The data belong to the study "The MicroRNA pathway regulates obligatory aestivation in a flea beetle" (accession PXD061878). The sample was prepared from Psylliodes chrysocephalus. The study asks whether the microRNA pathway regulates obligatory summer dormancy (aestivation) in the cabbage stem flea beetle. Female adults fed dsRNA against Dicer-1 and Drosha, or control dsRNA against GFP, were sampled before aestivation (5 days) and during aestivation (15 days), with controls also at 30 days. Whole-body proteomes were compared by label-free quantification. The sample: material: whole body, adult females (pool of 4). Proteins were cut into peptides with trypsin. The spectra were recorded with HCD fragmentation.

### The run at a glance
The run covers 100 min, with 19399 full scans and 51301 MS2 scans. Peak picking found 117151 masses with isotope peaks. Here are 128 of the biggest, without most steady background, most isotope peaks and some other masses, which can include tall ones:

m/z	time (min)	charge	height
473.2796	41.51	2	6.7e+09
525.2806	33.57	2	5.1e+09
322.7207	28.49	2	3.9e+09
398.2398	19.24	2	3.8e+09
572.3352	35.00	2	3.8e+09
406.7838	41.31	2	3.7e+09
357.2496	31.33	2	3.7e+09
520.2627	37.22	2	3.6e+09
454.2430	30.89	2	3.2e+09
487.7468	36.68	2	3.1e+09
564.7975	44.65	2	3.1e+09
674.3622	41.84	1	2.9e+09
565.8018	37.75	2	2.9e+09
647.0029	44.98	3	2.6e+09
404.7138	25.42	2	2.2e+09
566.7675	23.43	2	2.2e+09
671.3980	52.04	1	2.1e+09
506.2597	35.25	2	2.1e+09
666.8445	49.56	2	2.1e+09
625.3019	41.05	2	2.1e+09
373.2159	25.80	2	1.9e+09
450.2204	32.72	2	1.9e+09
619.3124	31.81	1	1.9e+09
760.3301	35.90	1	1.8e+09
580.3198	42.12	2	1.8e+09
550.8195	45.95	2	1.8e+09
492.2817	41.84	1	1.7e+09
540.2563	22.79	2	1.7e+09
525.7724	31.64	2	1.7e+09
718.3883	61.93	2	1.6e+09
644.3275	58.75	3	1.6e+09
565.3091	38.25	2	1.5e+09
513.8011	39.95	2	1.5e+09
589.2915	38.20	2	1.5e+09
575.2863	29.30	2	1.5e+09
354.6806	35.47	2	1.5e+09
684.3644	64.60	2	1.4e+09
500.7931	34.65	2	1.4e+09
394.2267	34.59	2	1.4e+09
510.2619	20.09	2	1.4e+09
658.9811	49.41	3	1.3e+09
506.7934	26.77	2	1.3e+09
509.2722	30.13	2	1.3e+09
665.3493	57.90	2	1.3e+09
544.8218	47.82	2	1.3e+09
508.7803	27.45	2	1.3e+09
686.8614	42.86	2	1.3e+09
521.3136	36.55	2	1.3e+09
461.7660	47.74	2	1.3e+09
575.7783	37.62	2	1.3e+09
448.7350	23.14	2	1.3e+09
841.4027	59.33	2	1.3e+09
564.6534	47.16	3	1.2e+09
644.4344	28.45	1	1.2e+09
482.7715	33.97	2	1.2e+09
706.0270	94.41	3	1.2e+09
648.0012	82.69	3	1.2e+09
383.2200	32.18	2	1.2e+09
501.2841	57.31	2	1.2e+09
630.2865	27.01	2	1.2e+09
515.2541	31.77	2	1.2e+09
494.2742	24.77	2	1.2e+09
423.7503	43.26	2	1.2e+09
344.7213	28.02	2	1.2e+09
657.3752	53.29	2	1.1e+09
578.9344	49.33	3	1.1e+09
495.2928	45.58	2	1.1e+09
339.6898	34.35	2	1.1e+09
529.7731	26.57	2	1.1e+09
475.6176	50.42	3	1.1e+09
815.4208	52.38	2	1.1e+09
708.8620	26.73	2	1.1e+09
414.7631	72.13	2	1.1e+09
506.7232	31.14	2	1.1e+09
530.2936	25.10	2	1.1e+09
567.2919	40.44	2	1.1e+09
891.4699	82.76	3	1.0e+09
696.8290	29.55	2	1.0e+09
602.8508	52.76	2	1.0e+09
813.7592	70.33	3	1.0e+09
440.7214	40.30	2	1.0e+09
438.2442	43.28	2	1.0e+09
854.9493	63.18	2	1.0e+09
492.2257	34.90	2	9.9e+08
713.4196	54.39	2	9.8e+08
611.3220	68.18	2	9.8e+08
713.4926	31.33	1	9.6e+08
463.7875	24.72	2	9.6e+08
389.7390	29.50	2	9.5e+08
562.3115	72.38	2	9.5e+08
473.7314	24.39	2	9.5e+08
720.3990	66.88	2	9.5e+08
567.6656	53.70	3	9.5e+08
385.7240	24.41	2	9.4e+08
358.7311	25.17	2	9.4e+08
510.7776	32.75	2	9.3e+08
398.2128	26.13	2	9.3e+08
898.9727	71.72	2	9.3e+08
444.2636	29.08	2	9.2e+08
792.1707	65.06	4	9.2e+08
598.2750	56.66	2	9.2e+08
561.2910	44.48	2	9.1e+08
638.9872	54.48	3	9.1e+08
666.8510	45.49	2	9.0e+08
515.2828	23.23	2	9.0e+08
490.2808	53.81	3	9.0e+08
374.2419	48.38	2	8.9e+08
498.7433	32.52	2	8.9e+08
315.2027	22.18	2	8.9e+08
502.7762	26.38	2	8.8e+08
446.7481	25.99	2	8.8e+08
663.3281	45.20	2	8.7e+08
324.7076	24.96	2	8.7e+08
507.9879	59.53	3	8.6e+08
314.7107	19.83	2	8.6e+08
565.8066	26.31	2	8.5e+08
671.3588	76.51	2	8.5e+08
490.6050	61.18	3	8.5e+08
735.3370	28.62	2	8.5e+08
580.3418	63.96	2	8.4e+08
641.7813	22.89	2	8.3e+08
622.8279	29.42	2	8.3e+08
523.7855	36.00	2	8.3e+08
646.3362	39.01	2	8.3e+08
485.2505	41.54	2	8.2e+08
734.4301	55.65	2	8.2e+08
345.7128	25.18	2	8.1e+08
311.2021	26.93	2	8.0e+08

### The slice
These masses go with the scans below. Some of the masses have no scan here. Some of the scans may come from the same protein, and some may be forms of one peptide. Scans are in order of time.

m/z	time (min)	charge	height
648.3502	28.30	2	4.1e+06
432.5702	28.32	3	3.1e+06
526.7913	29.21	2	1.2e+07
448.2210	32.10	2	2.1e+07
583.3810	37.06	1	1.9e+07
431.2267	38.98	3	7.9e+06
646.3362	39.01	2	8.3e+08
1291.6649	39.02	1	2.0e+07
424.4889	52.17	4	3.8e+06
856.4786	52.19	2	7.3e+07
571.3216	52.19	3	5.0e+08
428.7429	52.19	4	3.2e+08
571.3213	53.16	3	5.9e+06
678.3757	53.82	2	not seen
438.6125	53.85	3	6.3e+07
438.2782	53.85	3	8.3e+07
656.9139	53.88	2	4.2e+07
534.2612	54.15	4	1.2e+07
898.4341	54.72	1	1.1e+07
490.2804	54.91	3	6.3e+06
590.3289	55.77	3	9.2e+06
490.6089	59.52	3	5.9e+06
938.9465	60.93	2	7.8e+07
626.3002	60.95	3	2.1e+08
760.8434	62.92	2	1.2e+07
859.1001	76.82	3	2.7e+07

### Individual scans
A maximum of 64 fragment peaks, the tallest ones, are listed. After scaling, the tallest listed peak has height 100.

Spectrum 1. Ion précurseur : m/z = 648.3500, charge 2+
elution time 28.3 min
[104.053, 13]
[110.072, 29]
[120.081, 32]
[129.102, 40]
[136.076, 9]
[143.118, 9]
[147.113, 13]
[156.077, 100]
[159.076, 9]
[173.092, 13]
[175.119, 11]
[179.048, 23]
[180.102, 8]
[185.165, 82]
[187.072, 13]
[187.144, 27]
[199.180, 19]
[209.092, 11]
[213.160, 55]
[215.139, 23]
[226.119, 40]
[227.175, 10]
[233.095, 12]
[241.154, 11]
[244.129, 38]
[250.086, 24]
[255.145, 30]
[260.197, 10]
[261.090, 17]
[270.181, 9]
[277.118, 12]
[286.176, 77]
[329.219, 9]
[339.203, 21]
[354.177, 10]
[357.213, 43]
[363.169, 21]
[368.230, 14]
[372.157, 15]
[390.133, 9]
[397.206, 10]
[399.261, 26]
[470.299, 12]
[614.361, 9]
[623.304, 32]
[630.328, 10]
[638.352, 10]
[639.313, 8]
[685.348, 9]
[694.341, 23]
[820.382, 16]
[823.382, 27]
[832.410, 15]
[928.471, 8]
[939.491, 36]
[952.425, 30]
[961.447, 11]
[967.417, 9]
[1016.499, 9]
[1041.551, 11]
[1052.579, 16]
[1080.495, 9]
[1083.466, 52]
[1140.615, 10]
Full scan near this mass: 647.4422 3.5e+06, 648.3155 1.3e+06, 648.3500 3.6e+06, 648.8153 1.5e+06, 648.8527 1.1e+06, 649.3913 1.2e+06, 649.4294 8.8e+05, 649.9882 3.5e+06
Best hit: DKITQDNILVH [confident]
Fragment assignments: [(156.077, "y1"), (357.213, "b3"), (226.119, "b2-H2O"), (244.129, "b2"), (939.491, "y8"), (255.145, "y2"), (110.072, "immonium H"), (339.203, "b3-H2O"), (1052.579, "y9"), (368.230, "y3"), (1041.551, "b9"), (1140.615, "b10"), (329.219, "a3"), (928.471, "b8")]

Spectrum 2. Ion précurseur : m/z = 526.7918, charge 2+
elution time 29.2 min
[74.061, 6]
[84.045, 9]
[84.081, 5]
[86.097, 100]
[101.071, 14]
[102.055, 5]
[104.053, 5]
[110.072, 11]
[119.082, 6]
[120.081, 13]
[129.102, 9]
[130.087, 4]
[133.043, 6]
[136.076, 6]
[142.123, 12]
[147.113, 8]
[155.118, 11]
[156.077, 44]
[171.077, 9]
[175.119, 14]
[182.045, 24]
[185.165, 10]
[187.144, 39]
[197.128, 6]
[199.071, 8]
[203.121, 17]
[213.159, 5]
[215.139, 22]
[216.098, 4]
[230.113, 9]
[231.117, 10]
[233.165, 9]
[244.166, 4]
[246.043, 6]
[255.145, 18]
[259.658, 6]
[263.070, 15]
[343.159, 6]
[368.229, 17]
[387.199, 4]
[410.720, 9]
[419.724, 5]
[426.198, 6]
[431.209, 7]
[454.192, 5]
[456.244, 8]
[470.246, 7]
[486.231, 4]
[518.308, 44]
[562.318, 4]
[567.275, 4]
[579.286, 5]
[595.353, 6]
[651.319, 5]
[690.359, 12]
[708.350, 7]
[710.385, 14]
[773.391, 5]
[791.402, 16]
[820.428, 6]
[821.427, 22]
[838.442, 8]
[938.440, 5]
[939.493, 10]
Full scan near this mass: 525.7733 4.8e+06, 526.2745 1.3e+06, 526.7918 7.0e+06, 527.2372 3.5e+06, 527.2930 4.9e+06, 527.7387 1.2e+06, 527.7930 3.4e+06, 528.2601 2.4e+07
Relative to scan 1, this peptide measures about 243.12 Da lighter. Recurring here: scan 1's y1, y2, y3 and y8.
Best hit: ITQDNILVH [confident]
Fragment assignments: [(86.097, "immonium L/I"), (156.077, "y1"), (187.144, "a2"), (215.139, "b2"), (255.145, "y2"), (368.229, "y3"), (101.071, "immonium Q"), (710.385, "y6"), (110.072, "immonium H"), (185.165, "internal-LV-CO"), (939.493, "y8"), (230.113, "internal-TQ"), (410.720, "y7-H2O^2+"), (84.045, "immonium Q-NH3"), (456.244, "internal-DNIL"), (838.442, "y7"), (470.246, "y8^2+"), (820.428, "y7-H2O"), (74.061, "immonium T"), (595.353, "y5"), (343.159, "internal-DNI"), (197.128, "b2-H2O"), (213.159, "internal-LV"), (419.724, "y7^2+")]

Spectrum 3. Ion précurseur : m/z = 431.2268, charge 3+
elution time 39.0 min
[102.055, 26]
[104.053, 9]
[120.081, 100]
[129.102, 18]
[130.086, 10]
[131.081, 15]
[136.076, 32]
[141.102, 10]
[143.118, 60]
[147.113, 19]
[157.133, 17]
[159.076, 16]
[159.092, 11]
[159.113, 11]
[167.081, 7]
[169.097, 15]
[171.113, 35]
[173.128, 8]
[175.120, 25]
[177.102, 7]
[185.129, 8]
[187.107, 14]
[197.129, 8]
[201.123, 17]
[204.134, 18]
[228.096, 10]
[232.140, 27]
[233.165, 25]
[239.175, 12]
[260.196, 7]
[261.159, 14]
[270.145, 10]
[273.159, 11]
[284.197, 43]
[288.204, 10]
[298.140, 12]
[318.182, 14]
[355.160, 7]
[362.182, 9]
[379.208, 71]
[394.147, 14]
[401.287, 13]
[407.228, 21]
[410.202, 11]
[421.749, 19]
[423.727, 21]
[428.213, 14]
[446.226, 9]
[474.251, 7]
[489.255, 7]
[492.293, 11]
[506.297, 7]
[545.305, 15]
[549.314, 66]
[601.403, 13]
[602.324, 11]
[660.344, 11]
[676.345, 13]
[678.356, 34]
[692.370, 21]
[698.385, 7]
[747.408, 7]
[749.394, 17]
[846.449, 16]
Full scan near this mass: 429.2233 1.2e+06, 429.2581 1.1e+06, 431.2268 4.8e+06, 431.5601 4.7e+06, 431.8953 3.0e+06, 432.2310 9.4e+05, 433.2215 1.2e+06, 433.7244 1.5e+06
Best hit: ASSVTPAEGLFGR [confident]
Fragment assignments: [(120.081, "immonium F"), (379.208, "y3"), (549.314, "y5"), (143.118, "internal-GL-CO"), (171.113, "internal-GL"), (678.356, "y6"), (232.140, "y2"), (102.055, "immonium E"), (233.165, "internal-LF-CO"), (175.120, "y1"), (423.727, "y8^2+"), (749.394, "y7"), (201.123, "internal-VT"), (159.076, "b2"), (846.449, "y8"), (131.081, "a2"), (169.097, "internal-PA"), (261.159, "internal-LF"), (318.182, "internal-GLF"), (428.213, "b5-H2O"), (187.107, "internal-SV"), (298.140, "internal-PAE"), (492.293, "y4"), (159.113, "internal-SV-CO"), (660.344, "y6-H2O"), (141.102, "internal-PA-CO"), (228.096, "b3-H2O"), (270.145, "internal-TPA"), (362.182, "y3-NH3"), (446.226, "b5"), (173.128, "internal-VT-CO"), (355.160, "internal-PAEG"), (474.251, "y9^2+")]

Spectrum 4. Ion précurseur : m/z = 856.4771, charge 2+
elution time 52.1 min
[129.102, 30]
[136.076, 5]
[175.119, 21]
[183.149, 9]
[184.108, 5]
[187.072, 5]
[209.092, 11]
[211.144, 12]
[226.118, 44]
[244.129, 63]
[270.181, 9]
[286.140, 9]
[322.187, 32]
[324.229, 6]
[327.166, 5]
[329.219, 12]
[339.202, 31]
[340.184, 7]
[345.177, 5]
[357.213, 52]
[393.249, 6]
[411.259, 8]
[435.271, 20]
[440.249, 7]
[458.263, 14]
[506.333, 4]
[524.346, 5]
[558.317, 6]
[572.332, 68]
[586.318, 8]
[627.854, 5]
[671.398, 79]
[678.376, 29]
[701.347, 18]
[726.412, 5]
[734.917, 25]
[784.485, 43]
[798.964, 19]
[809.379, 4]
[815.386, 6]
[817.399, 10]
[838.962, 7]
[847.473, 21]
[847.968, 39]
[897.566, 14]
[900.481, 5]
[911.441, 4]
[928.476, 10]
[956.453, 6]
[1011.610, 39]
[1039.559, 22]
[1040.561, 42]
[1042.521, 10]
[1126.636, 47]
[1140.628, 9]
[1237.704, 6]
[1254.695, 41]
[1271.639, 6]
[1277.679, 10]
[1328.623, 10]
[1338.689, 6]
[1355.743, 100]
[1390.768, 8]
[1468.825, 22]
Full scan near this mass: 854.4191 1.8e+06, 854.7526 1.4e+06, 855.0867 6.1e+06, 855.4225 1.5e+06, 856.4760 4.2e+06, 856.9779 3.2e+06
Compared with scan 1, the neutral mass is about 416.25 Da heavier. The peaks in common include that scan's b2, b3, b8 and b10. Moved by the same mass: that scan's y1 to 572.332 (y4 here), y2 to 671.398 (y5 here), y3 to 784.485 (y6 here), y8 to 1355.743 (y11 here), y9 to 1468.825 (y12 here).
Best hit: DKITQDNILVHIFR [confident]
Fragment assignments: [(1355.743, "y11"), (671.398, "y5"), (572.332, "y4"), (244.129, "b2"), (357.213, "b3"), (1126.636, "y9"), (226.118, "b2-H2O"), (784.485, "y6"), (1254.695, "y10"), (1011.610, "y8"), (847.968, "p-NH3^2+"), (322.187, "y2"), (339.202, "b3-H2O"), (678.376, "y11^2+"), (734.917, "y12^2+"), (1468.825, "y12"), (175.119, "y1"), (847.473, "p-H2O^2+"), (435.271, "y3"), (798.964, "y13^2+"), (701.347, "b6"), (897.566, "y7"), (458.263, "b4"), (329.219, "a3"), (928.476, "b8"), (1277.679, "b11"), (1140.628, "b10"), (586.318, "b5"), (1390.768, "b12"), (340.184, "b3-NH3"), (440.249, "b4-H2O"), (815.386, "b7"), (627.854, "y10^2+"), (900.481, "a8"), (911.441, "b8-NH3")]

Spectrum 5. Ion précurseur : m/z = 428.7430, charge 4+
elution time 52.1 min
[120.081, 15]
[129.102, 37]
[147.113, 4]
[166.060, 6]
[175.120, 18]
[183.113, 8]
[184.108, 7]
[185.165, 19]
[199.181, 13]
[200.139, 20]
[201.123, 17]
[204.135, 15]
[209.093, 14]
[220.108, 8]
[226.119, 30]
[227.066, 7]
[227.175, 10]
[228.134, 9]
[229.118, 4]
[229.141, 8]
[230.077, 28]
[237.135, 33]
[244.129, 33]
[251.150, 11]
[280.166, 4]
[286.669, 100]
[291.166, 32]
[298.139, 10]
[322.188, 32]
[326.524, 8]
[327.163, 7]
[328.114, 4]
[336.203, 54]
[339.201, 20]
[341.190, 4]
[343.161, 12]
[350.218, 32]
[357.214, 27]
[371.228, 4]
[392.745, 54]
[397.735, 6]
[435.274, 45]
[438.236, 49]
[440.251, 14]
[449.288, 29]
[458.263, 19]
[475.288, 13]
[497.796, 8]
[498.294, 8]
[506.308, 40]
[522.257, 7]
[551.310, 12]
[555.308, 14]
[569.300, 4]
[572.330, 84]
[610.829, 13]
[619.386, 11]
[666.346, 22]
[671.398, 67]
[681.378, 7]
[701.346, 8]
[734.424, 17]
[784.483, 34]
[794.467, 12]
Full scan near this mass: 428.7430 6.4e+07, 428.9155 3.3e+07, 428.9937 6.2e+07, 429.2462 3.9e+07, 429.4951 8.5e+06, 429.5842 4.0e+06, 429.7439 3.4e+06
The same neutral mass as scan 4, in a different charge state and at about the same time. Shared peaks include that scan's b4, b6, y1, y2, y3, y4, y5 and y6.
Best hit: DKITQDNILVHIFR [confident]
Fragment assignments: [(286.669, "y4^2+"), (572.330, "y4"), (671.398, "y5"), (336.203, "y5^2+"), (392.745, "y6^2+"), (435.274, "y3"), (506.308, "y8^2+"), (784.483, "y6"), (244.129, "b2"), (237.135, "internal-VH"), (322.188, "y2"), (350.218, "internal-LVH"), (226.119, "b2-H2O"), (449.288, "y7^2+"), (230.077, "internal-DN"), (357.214, "b3"), (339.201, "b3-H2O"), (200.139, "internal-NI-CO"), (458.263, "b4"), (175.120, "y1"), (120.081, "immonium F"), (440.251, "b4-H2O"), (555.308, "y4-NH3"), (199.181, "internal-IL-CO"), (343.161, "internal-DNI"), (251.150, "internal-HI"), (227.175, "internal-IL"), (228.134, "internal-NI"), (498.294, "y8-NH3^2+ isotope"), (497.796, "y8-NH3^2+"), (701.346, "b6")]

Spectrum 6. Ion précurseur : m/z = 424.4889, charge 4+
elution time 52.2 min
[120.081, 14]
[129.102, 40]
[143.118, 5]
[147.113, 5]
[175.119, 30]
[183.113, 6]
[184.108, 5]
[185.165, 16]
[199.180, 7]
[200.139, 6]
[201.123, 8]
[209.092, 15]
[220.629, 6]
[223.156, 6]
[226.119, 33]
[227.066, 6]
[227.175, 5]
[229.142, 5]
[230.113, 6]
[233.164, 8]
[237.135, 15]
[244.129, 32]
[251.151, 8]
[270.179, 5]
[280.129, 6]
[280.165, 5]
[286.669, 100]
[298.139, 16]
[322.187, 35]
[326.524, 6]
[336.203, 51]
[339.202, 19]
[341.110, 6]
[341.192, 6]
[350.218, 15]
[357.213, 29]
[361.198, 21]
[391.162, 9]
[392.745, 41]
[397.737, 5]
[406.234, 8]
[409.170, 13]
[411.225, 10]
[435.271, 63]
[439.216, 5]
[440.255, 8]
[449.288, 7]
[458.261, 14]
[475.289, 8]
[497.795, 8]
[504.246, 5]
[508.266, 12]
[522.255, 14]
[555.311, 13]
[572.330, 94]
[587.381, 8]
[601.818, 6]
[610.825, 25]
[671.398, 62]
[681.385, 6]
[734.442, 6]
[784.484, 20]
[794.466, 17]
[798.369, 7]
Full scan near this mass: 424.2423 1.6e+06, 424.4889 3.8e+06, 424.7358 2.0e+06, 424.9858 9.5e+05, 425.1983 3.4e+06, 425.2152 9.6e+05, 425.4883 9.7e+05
Best hit: DKITQDN(-nh3)ILVHIFR [tentative]
Fragment assignments: [(286.669, "y4^2+"), (572.330, "y4"), (435.271, "y3"), (671.398, "y5"), (336.203, "y5^2+"), (392.745, "y6^2+"), (322.187, "y2"), (226.119, "b2-H2O"), (244.129, "b2"), (175.119, "y1"), (357.213, "b3"), (610.825, "y10-NH3^2+"), (784.484, "y6"), (339.202, "b3-H2O"), (350.218, "internal-LVH"), (237.135, "internal-VH"), (120.081, "immonium F"), (458.261, "b4"), (555.311, "y9^2+"), (440.255, "b4-H2O"), (497.795, "y8^2+"), (251.151, "internal-HI"), (798.369, "b7"), (199.180, "internal-IL-CO"), (449.288, "y7^2+"), (223.156, "internal-HI-CO"), (230.113, "internal-TQ"), (220.629, "b4-H2O^2+"), (341.110, "internal-QDN(-nh3)"), (439.216, "internal-DN(-nh3)IL"), (227.175, "internal-IL")]

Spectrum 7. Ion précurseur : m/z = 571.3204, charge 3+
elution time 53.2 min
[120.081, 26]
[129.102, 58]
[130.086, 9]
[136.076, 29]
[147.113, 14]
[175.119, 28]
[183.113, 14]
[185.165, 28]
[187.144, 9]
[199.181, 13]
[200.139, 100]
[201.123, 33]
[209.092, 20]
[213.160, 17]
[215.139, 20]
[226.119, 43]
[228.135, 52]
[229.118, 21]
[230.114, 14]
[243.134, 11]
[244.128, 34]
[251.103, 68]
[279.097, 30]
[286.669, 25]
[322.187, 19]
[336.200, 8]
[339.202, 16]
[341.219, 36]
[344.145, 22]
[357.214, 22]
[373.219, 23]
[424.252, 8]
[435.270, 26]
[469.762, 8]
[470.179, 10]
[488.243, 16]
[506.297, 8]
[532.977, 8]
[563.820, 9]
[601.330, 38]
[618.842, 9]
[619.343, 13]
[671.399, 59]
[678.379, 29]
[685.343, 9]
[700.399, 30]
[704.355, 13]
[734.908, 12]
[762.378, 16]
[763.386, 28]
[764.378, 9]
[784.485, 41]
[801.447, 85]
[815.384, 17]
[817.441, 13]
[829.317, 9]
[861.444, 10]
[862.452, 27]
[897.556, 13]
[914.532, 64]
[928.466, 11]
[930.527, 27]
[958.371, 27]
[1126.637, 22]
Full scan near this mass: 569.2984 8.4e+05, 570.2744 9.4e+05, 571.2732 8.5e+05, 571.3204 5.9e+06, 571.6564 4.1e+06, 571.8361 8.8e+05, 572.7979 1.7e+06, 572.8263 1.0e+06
Same neutral mass as scan 4, at another charge. The peaks in common include scan 4's y2, y3, y5, y6, y7, y9, y11^2+ and y12^2+.
Best hit: DKITQDNILVHIFR [confident]
Fragment assignments: [(671.399, "y5"), (226.119, "b2-H2O"), (784.485, "y6"), (244.128, "b2"), (678.379, "y11^2+"), (175.119, "y1"), (120.081, "immonium F"), (435.270, "y3"), (286.669, "y4^2+"), (357.214, "b3"), (1126.637, "y9"), (322.187, "y2"), (815.384, "b7"), (339.202, "b3-H2O"), (897.556, "y7"), (619.343, "y10-NH3^2+"), (734.908, "y12^2+"), (928.466, "b8"), (618.842, "y10-H2O^2+"), (563.820, "y9^2+"), (532.977, "y13^3+"), (336.200, "y5^2+")]
Likely also present: NLLTVLDTPR/2 at m/z 571.33, with b2 228.135, b3 341.219, y3 373.219, y4 488.243, y5 601.330, y6 700.399, y7 801.447, y8 914.532

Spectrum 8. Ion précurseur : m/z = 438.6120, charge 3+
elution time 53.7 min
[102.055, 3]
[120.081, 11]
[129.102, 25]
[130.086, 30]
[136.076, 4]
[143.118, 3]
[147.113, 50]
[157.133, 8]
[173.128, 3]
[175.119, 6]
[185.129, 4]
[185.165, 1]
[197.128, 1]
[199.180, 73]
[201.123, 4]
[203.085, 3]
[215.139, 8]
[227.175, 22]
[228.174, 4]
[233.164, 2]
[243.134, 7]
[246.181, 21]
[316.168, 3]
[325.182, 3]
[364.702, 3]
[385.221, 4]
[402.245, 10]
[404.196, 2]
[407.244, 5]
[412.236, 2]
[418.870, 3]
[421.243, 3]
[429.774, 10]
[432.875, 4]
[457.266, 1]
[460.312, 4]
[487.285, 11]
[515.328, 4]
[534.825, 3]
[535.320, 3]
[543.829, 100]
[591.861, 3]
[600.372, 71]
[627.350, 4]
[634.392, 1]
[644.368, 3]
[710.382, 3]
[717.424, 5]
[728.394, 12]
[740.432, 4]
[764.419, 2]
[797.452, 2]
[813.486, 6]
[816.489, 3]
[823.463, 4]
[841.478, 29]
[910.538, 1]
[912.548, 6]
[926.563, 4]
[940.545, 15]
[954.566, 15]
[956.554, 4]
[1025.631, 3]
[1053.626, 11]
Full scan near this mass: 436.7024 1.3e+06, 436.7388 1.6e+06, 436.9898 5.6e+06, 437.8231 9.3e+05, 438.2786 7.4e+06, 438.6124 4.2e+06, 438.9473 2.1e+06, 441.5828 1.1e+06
Best hit: ILLDRIETLVK picked at isotope +1 [confident]
Fragment assignments: [(543.829, "y9^2+"), (199.180, "a2"), (600.372, "y10^2+"), (147.113, "y1"), (130.086, "y1-NH3"), (129.102, "y1-H2O"), (227.175, "b2"), (246.181, "y2"), (954.566, "b8"), (487.285, "y8^2+"), (429.774, "y7^2+"), (215.139, "internal-TL"), (243.134, "internal-IE"), (460.312, "y4"), (926.563, "a8"), (385.221, "internal-LDR"), (535.320, "y9-NH3^2+"), (102.055, "immonium E"), (534.825, "y9-H2O^2+"), (591.861, "y10-NH3^2+"), (197.128, "internal-TL-H2O"), (457.266, "internal-IETL")]

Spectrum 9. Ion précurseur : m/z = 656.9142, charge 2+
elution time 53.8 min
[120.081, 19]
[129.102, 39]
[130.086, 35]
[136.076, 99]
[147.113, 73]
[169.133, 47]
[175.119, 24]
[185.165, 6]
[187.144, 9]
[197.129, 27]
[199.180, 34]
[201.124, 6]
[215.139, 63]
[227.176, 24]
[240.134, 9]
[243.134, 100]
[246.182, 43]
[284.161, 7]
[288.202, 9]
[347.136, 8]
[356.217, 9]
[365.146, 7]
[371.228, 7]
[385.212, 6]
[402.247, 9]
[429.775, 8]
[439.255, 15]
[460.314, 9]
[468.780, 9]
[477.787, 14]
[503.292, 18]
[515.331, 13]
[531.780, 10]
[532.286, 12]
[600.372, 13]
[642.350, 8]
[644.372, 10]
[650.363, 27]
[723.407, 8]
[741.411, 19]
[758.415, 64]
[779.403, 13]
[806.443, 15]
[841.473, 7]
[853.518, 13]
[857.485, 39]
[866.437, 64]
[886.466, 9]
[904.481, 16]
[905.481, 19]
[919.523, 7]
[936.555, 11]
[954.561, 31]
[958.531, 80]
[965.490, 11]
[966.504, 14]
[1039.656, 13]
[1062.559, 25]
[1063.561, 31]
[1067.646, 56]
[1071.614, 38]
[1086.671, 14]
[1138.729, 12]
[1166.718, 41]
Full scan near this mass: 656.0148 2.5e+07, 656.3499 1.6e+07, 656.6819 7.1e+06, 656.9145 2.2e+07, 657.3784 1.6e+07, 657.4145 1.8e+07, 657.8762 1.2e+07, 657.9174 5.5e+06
Best hit: ILLDRIETLVK [confident]
Fragment assignments: [(147.113, "y1"), (1067.646, "b9"), (246.182, "y2"), (1166.718, "b10"), (129.102, "y1-H2O"), (130.086, "y1-NH3"), (199.180, "a2"), (954.561, "b8"), (227.176, "b2"), (477.787, "b8^2+"), (1039.656, "a9"), (600.372, "y10^2+"), (853.518, "b7"), (1138.729, "a10"), (936.555, "b8-H2O"), (468.780, "b8-H2O^2+"), (460.314, "y4"), (429.775, "y7^2+")]
Likely also present: LEITVNELNIR/2 at m/z 657.38, with y1 175.119, b2 243.134, y2 288.202, b3 356.217, y3 402.247, y4 515.331, y5 644.372, y6 758.415, y7 857.485, y8 958.531, y9 1071.614

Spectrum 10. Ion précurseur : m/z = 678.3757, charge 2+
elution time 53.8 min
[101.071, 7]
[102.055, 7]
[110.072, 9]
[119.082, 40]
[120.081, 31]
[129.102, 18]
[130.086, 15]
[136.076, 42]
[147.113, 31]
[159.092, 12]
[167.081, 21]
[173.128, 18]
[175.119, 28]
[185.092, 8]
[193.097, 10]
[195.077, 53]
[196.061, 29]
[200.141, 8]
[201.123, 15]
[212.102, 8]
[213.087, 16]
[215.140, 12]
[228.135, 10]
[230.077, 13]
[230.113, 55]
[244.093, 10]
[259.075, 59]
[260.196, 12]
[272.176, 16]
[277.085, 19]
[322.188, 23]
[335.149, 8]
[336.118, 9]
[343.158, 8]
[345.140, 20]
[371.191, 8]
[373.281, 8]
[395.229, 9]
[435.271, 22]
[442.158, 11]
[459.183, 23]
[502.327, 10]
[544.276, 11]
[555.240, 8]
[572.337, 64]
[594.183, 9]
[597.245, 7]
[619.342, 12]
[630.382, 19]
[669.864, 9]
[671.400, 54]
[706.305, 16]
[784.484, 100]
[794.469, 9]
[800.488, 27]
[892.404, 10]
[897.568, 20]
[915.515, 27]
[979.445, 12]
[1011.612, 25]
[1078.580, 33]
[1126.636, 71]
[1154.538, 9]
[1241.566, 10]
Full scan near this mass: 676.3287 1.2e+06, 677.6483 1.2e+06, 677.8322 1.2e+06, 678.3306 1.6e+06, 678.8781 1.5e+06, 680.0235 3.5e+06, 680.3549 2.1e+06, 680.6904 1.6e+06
Relative to scan 7, the neutral mass is about 356.20 Da lighter. Shared peaks include that scan's y1, y2, y3, y5, y6, y7 and y9. Moved by the same mass: that scan's b7 to 459.183 (b4 here).
Best hit: TQDNILVHIFR [confident]
Fragment assignments: [(784.484, "y6"), (1126.636, "y9"), (230.113, "b2"), (671.400, "y5"), (120.081, "immonium F"), (175.119, "y1"), (1011.612, "y8"), (459.183, "b4"), (322.188, "y2"), (435.271, "y3"), (897.568, "y7"), (345.140, "b3"), (213.087, "b2-NH3"), (230.077, "internal-DN"), (619.342, "y10-NH3^2+"), (442.158, "b4-NH3"), (244.093, "internal-QD"), (228.135, "internal-NI"), (669.864, "p-NH3^2+"), (110.072, "immonium H"), (212.102, "b2-H2O"), (343.158, "internal-DNI"), (555.240, "b5-NH3"), (200.141, "internal-NI-CO"), (101.071, "immonium Q")]

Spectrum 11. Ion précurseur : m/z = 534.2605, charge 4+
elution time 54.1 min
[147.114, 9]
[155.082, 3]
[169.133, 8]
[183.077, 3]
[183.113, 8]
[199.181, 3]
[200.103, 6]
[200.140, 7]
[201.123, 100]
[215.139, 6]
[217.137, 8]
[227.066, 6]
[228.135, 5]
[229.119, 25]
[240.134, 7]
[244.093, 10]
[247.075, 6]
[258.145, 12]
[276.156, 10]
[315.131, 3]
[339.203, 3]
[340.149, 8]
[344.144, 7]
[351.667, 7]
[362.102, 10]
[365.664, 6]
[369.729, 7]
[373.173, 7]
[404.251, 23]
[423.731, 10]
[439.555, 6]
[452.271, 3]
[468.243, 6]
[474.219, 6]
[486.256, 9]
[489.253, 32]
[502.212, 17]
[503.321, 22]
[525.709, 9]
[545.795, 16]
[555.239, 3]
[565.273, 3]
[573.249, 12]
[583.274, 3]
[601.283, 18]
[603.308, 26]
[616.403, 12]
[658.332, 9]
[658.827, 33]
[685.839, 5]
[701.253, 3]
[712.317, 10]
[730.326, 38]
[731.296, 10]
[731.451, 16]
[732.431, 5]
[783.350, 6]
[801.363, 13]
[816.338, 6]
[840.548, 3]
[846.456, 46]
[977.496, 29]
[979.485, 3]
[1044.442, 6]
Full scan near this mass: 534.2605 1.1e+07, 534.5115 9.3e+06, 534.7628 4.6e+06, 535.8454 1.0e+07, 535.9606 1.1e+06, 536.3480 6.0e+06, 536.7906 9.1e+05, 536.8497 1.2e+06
Best hit: DLKEDEAQDLMDDIVKEK [confident]
Fragment assignments: [(201.123, "a2"), (846.456, "y7"), (730.326, "b6"), (658.827, "y11-NH3^2+"), (489.253, "y8^2+"), (977.496, "y8"), (603.308, "y10^2+"), (229.119, "b2"), (404.251, "y3"), (503.321, "y4"), (601.283, "b5"), (502.212, "internal-KEDE"), (545.795, "y9^2+"), (801.363, "b7"), (258.145, "y2-H2O"), (616.403, "y5"), (712.317, "b6-H2O"), (276.156, "y2"), (362.102, "internal-MDD"), (423.731, "y7^2+"), (244.093, "internal-QD"), (658.332, "y11-H2O^2+"), (486.256, "b4"), (147.114, "y1"), (373.173, "internal-KED"), (344.144, "internal-DDI"), (247.075, "internal-MD"), (468.243, "b4-H2O"), (200.103, "internal-AQ"), (365.664, "b6^2+"), (783.350, "b7-H2O"), (1044.442, "b9"), (583.274, "b5-H2O"), (339.203, "b3-H2O"), (315.131, "internal-AQD")]

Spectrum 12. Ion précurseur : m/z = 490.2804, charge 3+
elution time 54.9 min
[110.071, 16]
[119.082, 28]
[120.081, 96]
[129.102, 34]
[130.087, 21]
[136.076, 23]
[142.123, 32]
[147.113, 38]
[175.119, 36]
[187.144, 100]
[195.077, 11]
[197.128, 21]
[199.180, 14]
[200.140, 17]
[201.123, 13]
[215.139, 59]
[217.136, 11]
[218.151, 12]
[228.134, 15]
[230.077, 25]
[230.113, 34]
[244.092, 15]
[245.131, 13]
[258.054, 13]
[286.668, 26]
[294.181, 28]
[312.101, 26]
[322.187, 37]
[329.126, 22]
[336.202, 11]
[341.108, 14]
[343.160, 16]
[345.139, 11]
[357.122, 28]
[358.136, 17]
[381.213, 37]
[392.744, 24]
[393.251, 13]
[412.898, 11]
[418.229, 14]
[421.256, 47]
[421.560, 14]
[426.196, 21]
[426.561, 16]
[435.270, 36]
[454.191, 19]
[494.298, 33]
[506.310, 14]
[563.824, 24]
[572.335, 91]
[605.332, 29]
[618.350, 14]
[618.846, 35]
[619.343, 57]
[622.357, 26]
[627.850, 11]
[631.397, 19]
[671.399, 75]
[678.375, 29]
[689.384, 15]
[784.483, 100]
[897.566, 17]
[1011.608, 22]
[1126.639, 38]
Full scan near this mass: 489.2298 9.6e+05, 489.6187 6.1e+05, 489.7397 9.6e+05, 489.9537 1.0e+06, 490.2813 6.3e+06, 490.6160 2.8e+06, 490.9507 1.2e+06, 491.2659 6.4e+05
Against scan 10, this peptide measures about 113.08 Da heavier. The peaks in common include scan 10's y1, y2, y3, y5, y6, y7, y8 and y9.
Best hit: ITQDNILVHIFR [confident]
Fragment assignments: [(784.483, "y6"), (187.144, "a2"), (120.081, "immonium F"), (572.335, "y4"), (671.399, "y5"), (215.139, "b2"), (619.343, "y10-NH3^2+"), (1126.639, "y9"), (322.187, "y2"), (175.119, "y1"), (435.270, "y3"), (618.846, "y10-H2O^2+"), (230.113, "internal-TQ"), (678.375, "y11^2+"), (286.668, "y4^2+"), (230.077, "internal-DN"), (392.744, "y6^2+"), (563.824, "y9^2+"), (1011.608, "y8"), (197.128, "b2-H2O"), (200.140, "internal-NI-CO"), (897.566, "y7"), (358.136, "internal-QDN"), (343.160, "internal-DNI"), (110.071, "immonium H"), (228.134, "internal-NI"), (244.092, "internal-QD"), (506.310, "y8^2+"), (336.202, "y5^2+"), (627.850, "y10^2+"), (345.139, "internal-TQD")]

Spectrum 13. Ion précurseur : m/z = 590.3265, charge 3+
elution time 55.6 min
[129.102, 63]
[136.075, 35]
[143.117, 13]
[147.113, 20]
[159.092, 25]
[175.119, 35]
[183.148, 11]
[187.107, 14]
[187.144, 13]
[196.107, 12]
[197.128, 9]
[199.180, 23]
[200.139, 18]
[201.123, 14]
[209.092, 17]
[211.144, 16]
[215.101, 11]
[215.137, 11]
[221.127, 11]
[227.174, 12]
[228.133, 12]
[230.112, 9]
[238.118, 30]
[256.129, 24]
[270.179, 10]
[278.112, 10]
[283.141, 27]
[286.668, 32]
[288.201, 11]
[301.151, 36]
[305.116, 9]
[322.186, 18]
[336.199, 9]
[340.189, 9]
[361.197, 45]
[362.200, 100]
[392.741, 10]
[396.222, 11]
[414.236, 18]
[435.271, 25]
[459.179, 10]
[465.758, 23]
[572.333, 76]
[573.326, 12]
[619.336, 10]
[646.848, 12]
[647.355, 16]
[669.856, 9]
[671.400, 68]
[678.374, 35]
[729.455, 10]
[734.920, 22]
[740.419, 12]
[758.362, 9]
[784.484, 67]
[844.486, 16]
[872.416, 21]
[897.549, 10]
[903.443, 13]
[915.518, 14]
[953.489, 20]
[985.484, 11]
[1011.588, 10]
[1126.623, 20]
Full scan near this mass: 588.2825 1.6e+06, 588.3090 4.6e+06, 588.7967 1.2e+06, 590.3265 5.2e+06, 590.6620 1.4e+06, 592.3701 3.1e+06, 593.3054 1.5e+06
Against scan 5, this peptide measures about 57.01 Da heavier. Shared peaks include that scan's y2, y3, y4, y4^2+, y5, y5^2+, y6 and y6^2+. Shifted by that mass: scan 5's b2 to 301.151, b3 to 414.236, b6 to 758.362.
Best hit: (cam)-DKITQDNILVHIFR [leaning]; DK(cam)ITQDNILVHIFR [doubtful]
Fragment assignments, taking the likeliest candidate: [(572.333, "y4"), (671.400, "y5"), (784.484, "y6"), (301.151, "b2"), (175.119, "y1"), (678.374, "y11^2+"), (286.668, "y4^2+"), (283.141, "b2-H2O"), (435.271, "y3"), (199.180, "internal-IL-CO"), (734.920, "y12^2+"), (872.416, "b7"), (1126.623, "y9"), (200.139, "internal-NI-CO"), (414.236, "b3"), (322.186, "y2"), (187.144, "internal-IT-CO"), (227.174, "internal-IL"), (228.133, "internal-NI"), (215.137, "internal-IT"), (985.484, "b8"), (396.222, "b3-H2O"), (897.549, "y7"), (392.741, "y6^2+"), (619.336, "y10-NH3^2+"), (758.362, "b6"), (336.199, "y5^2+"), (230.112, "internal-TQ"), (197.128, "internal-IT-H2O"), (669.856, "y11-NH3^2+")]

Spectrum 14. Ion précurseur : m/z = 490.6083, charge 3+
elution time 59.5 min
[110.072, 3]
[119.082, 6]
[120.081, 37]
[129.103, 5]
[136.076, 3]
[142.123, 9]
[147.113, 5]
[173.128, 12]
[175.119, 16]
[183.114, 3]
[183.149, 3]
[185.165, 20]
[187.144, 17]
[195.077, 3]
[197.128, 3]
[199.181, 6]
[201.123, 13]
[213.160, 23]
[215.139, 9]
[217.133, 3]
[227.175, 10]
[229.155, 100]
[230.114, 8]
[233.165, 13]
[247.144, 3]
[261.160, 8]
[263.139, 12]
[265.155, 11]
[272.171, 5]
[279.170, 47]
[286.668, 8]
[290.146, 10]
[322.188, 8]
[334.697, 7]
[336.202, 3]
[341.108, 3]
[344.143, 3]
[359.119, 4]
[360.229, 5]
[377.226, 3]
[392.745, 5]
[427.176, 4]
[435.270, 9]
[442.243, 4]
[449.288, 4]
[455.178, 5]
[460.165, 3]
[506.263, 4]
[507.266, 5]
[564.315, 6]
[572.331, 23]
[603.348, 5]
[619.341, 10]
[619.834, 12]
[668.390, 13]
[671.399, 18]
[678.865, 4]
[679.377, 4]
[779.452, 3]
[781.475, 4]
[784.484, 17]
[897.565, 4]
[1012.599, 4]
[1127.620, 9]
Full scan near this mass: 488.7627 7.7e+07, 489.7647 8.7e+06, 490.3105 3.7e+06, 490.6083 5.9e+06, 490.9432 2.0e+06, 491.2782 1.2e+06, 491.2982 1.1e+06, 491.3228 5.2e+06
Compared with scan 12, this peptide measures about 0.98 Da heavier. Shared peaks include scan 12's y3, y4, y4^2+, y5, y5^2+, y6, y6^2+ and y7. Moved by the same mass, divided by the ion's charge: that scan's y8 to 1012.599, y9 to 1127.620, y9^2+ to 564.315, y11^2+ to 678.865.
Best hit: ITQDN(deam)ILVHIFR [confident]
Fragment assignments: [(120.081, "immonium F"), (572.331, "y4"), (671.399, "y5"), (784.484, "y6"), (187.144, "a2"), (175.119, "y1"), (619.834, "y10-NH3^2+"), (619.341, "y10-H2O^2+"), (215.139, "b2"), (1127.620, "y9"), (435.270, "y3"), (286.668, "y4^2+"), (322.188, "y2"), (564.315, "y9^2+"), (392.745, "y6^2+"), (1012.599, "y8"), (678.865, "y11^2+"), (359.119, "internal-QDN(deam)"), (897.565, "y7"), (449.288, "y7^2+"), (110.072, "immonium H"), (344.143, "internal-DN(deam)I"), (460.165, "internal-TQDN(deam)"), (336.202, "y5^2+"), (197.128, "b2-H2O")]

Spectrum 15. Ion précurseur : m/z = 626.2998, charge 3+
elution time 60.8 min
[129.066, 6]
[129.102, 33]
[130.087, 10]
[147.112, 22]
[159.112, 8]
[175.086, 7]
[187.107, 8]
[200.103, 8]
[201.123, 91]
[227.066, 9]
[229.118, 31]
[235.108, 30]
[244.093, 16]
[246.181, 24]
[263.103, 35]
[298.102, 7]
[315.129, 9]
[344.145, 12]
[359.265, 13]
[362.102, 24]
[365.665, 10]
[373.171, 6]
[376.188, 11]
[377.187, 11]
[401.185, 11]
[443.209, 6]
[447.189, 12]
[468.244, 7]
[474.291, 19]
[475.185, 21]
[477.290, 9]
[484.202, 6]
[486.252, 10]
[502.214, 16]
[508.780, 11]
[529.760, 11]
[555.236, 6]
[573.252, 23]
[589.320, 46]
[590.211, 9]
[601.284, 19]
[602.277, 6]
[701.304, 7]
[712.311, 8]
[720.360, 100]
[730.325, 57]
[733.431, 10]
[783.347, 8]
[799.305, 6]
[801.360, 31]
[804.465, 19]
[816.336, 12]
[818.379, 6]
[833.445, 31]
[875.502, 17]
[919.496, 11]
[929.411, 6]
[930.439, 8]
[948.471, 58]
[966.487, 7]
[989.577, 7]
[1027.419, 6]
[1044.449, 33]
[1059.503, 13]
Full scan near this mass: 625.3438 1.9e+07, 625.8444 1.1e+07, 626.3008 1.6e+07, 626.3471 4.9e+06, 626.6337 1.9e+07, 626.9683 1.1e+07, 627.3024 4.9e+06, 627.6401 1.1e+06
Relative to scan 11, the neutral mass is about 257.14 Da lighter. Recurring here: scan 11's b2, b4, b5, b6, b6^2+, b7, b9 and y1. Shifted by that mass: scan 11's y4 to 246.181 (y2 here), y5 to 359.265 (y3 here), y7 to 589.320 (y5 here), y8 to 720.360 (y6 here).
Best hit: DLKEDEAQDLMDDIVK [confident]
Fragment assignments: [(720.360, "y6"), (201.123, "a2"), (948.471, "y8"), (730.325, "b6"), (589.320, "y5"), (129.102, "y1-H2O"), (1044.449, "b9"), (229.118, "b2"), (833.445, "y7"), (801.360, "b7"), (246.181, "y2"), (362.102, "internal-MDD"), (147.112, "y1"), (475.185, "internal-DLMD"), (601.284, "b5"), (474.291, "y4"), (244.093, "internal-QD"), (502.214, "internal-KEDE"), (1059.503, "y9-NH3"), (359.265, "y3"), (344.145, "internal-DDI"), (529.760, "y9-H2O^2+"), (401.185, "b7^2+"), (130.087, "y1-NH3"), (365.665, "b6^2+"), (486.252, "b4"), (315.129, "internal-AQD"), (783.347, "b7-H2O"), (200.103, "internal-AQ"), (712.311, "b6-H2O"), (468.244, "b4-H2O"), (1027.419, "b9-NH3"), (929.411, "b8"), (373.171, "internal-KED")]

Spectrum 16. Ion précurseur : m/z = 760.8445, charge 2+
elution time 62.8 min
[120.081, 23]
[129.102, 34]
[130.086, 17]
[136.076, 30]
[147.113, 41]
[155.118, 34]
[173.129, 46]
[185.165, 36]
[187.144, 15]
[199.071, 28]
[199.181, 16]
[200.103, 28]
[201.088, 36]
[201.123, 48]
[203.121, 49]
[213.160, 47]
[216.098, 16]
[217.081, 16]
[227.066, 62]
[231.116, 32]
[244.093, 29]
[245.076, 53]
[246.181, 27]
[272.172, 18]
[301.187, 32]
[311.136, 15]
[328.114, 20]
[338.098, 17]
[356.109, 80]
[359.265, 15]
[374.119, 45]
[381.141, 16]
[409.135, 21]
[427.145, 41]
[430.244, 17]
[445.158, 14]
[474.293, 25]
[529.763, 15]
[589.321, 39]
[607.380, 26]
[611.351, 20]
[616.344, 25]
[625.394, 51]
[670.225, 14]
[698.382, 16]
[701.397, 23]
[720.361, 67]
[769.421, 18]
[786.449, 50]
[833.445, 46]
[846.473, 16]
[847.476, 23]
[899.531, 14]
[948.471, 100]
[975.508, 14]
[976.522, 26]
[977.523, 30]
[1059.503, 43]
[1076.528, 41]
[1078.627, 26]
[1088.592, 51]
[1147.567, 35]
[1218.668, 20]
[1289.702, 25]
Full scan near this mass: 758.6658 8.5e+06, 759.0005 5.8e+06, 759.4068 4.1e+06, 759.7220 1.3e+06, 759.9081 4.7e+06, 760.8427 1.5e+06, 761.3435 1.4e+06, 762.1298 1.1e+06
Compared with scan 15, the neutral mass is about 356.20 Da lighter. Shared peaks include that scan's y1, y2, y3, y4, y5, y6, y7 and y8. Moved by the same mass: that scan's b5 to 245.076 (b2 here), b6 to 374.119 (b3 here), b7 to 445.158 (b4 here).
Best hit: EDEAQDLMDDIVK [confident]
Fragment assignments: [(948.471, "y8"), (356.109, "b3-H2O"), (720.361, "y6"), (227.066, "b2-H2O"), (245.076, "b2"), (213.160, "internal-IV"), (833.445, "y7"), (374.119, "b3"), (1059.503, "y9-NH3"), (427.145, "b4-H2O"), (147.113, "y1"), (1076.528, "y9"), (589.321, "y5"), (185.165, "internal-IV-CO"), (201.088, "internal-EA"), (1147.567, "y10"), (129.102, "y1-H2O"), (244.093, "internal-QD"), (200.103, "internal-AQ"), (246.181, "y2"), (474.293, "y4"), (130.086, "y1-NH3"), (217.081, "a2"), (216.098, "internal-QD-CO"), (359.265, "y3"), (529.763, "y9-H2O^2+"), (670.225, "b6-H2O"), (445.158, "b4")]

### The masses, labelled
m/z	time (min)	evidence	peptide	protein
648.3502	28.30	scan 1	DKITQDNILVH	Uncharacterized protein (A0A9P0CI49)
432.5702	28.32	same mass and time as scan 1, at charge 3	DKITQDNILVH	Uncharacterized protein (A0A9P0CI49)
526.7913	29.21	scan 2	ITQDNILVH	Uncharacterized protein (A0A9P0CI49)
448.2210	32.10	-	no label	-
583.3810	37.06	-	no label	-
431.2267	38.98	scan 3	ASSVTPAEGLFGR	Uncharacterized protein (A0A9P0CI49)
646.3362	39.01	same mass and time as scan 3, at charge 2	ASSVTPAEGLFGR	Uncharacterized protein (A0A9P0CI49)
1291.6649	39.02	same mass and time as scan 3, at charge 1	ASSVTPAEGLFGR	Uncharacterized protein (A0A9P0CI49)
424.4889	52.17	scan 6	DKITQDN(-nh3)ILVHIFR (only a guess)	Uncharacterized protein (A0A9P0CI49), if the peptide is right
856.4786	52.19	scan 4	DKITQDNILVHIFR	Uncharacterized protein (A0A9P0CI49)
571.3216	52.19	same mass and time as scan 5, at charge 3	DKITQDNILVHIFR	Uncharacterized protein (A0A9P0CI49)
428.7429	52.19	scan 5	DKITQDNILVHIFR	Uncharacterized protein (A0A9P0CI49)
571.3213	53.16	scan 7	DKITQDNILVHIFR	Uncharacterized protein (A0A9P0CI49)
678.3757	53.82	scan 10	TQDNILVHIFR	Uncharacterized protein (A0A9P0CI49)
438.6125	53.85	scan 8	ILLDRIETLVK picked at isotope +1	Uncharacterized protein (A0A9P0CI49)
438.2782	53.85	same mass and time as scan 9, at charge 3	ILLDRIETLVK	Uncharacterized protein (A0A9P0CI49)
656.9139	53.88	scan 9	ILLDRIETLVK	Uncharacterized protein (A0A9P0CI49)
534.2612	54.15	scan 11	DLKEDEAQDLMDDIVKEK	Uncharacterized protein (A0A9P0CI49)
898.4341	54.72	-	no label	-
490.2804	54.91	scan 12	ITQDNILVHIFR	Uncharacterized protein (A0A9P0CI49)
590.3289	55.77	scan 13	(cam)-DKITQDNILVHIFR (uncertain)	Uncharacterized protein (A0A9P0CI49), if the peptide is right
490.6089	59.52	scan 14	ITQDN(deam)ILVHIFR	Uncharacterized protein (A0A9P0CI49)
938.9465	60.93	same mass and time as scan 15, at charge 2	DLKEDEAQDLMDDIVK	Uncharacterized protein (A0A9P0CI49)
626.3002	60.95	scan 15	DLKEDEAQDLMDDIVK	Uncharacterized protein (A0A9P0CI49)
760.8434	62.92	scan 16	EDEAQDLMDDIVK	Uncharacterized protein (A0A9P0CI49)
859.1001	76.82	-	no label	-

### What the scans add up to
- Scans 1, 2, 3, 4, 5, 7, 8, 9, 10, 11, 12, 14, 15 and 16: 10 peptides of Uncharacterized protein (PSYICH_LOCUS2143, A0A9P0CI49). These scans cover residues 95-108, 121-131, 154-171 and 189-201 of its 372 residues. Scans 6 and 13 may belong here too.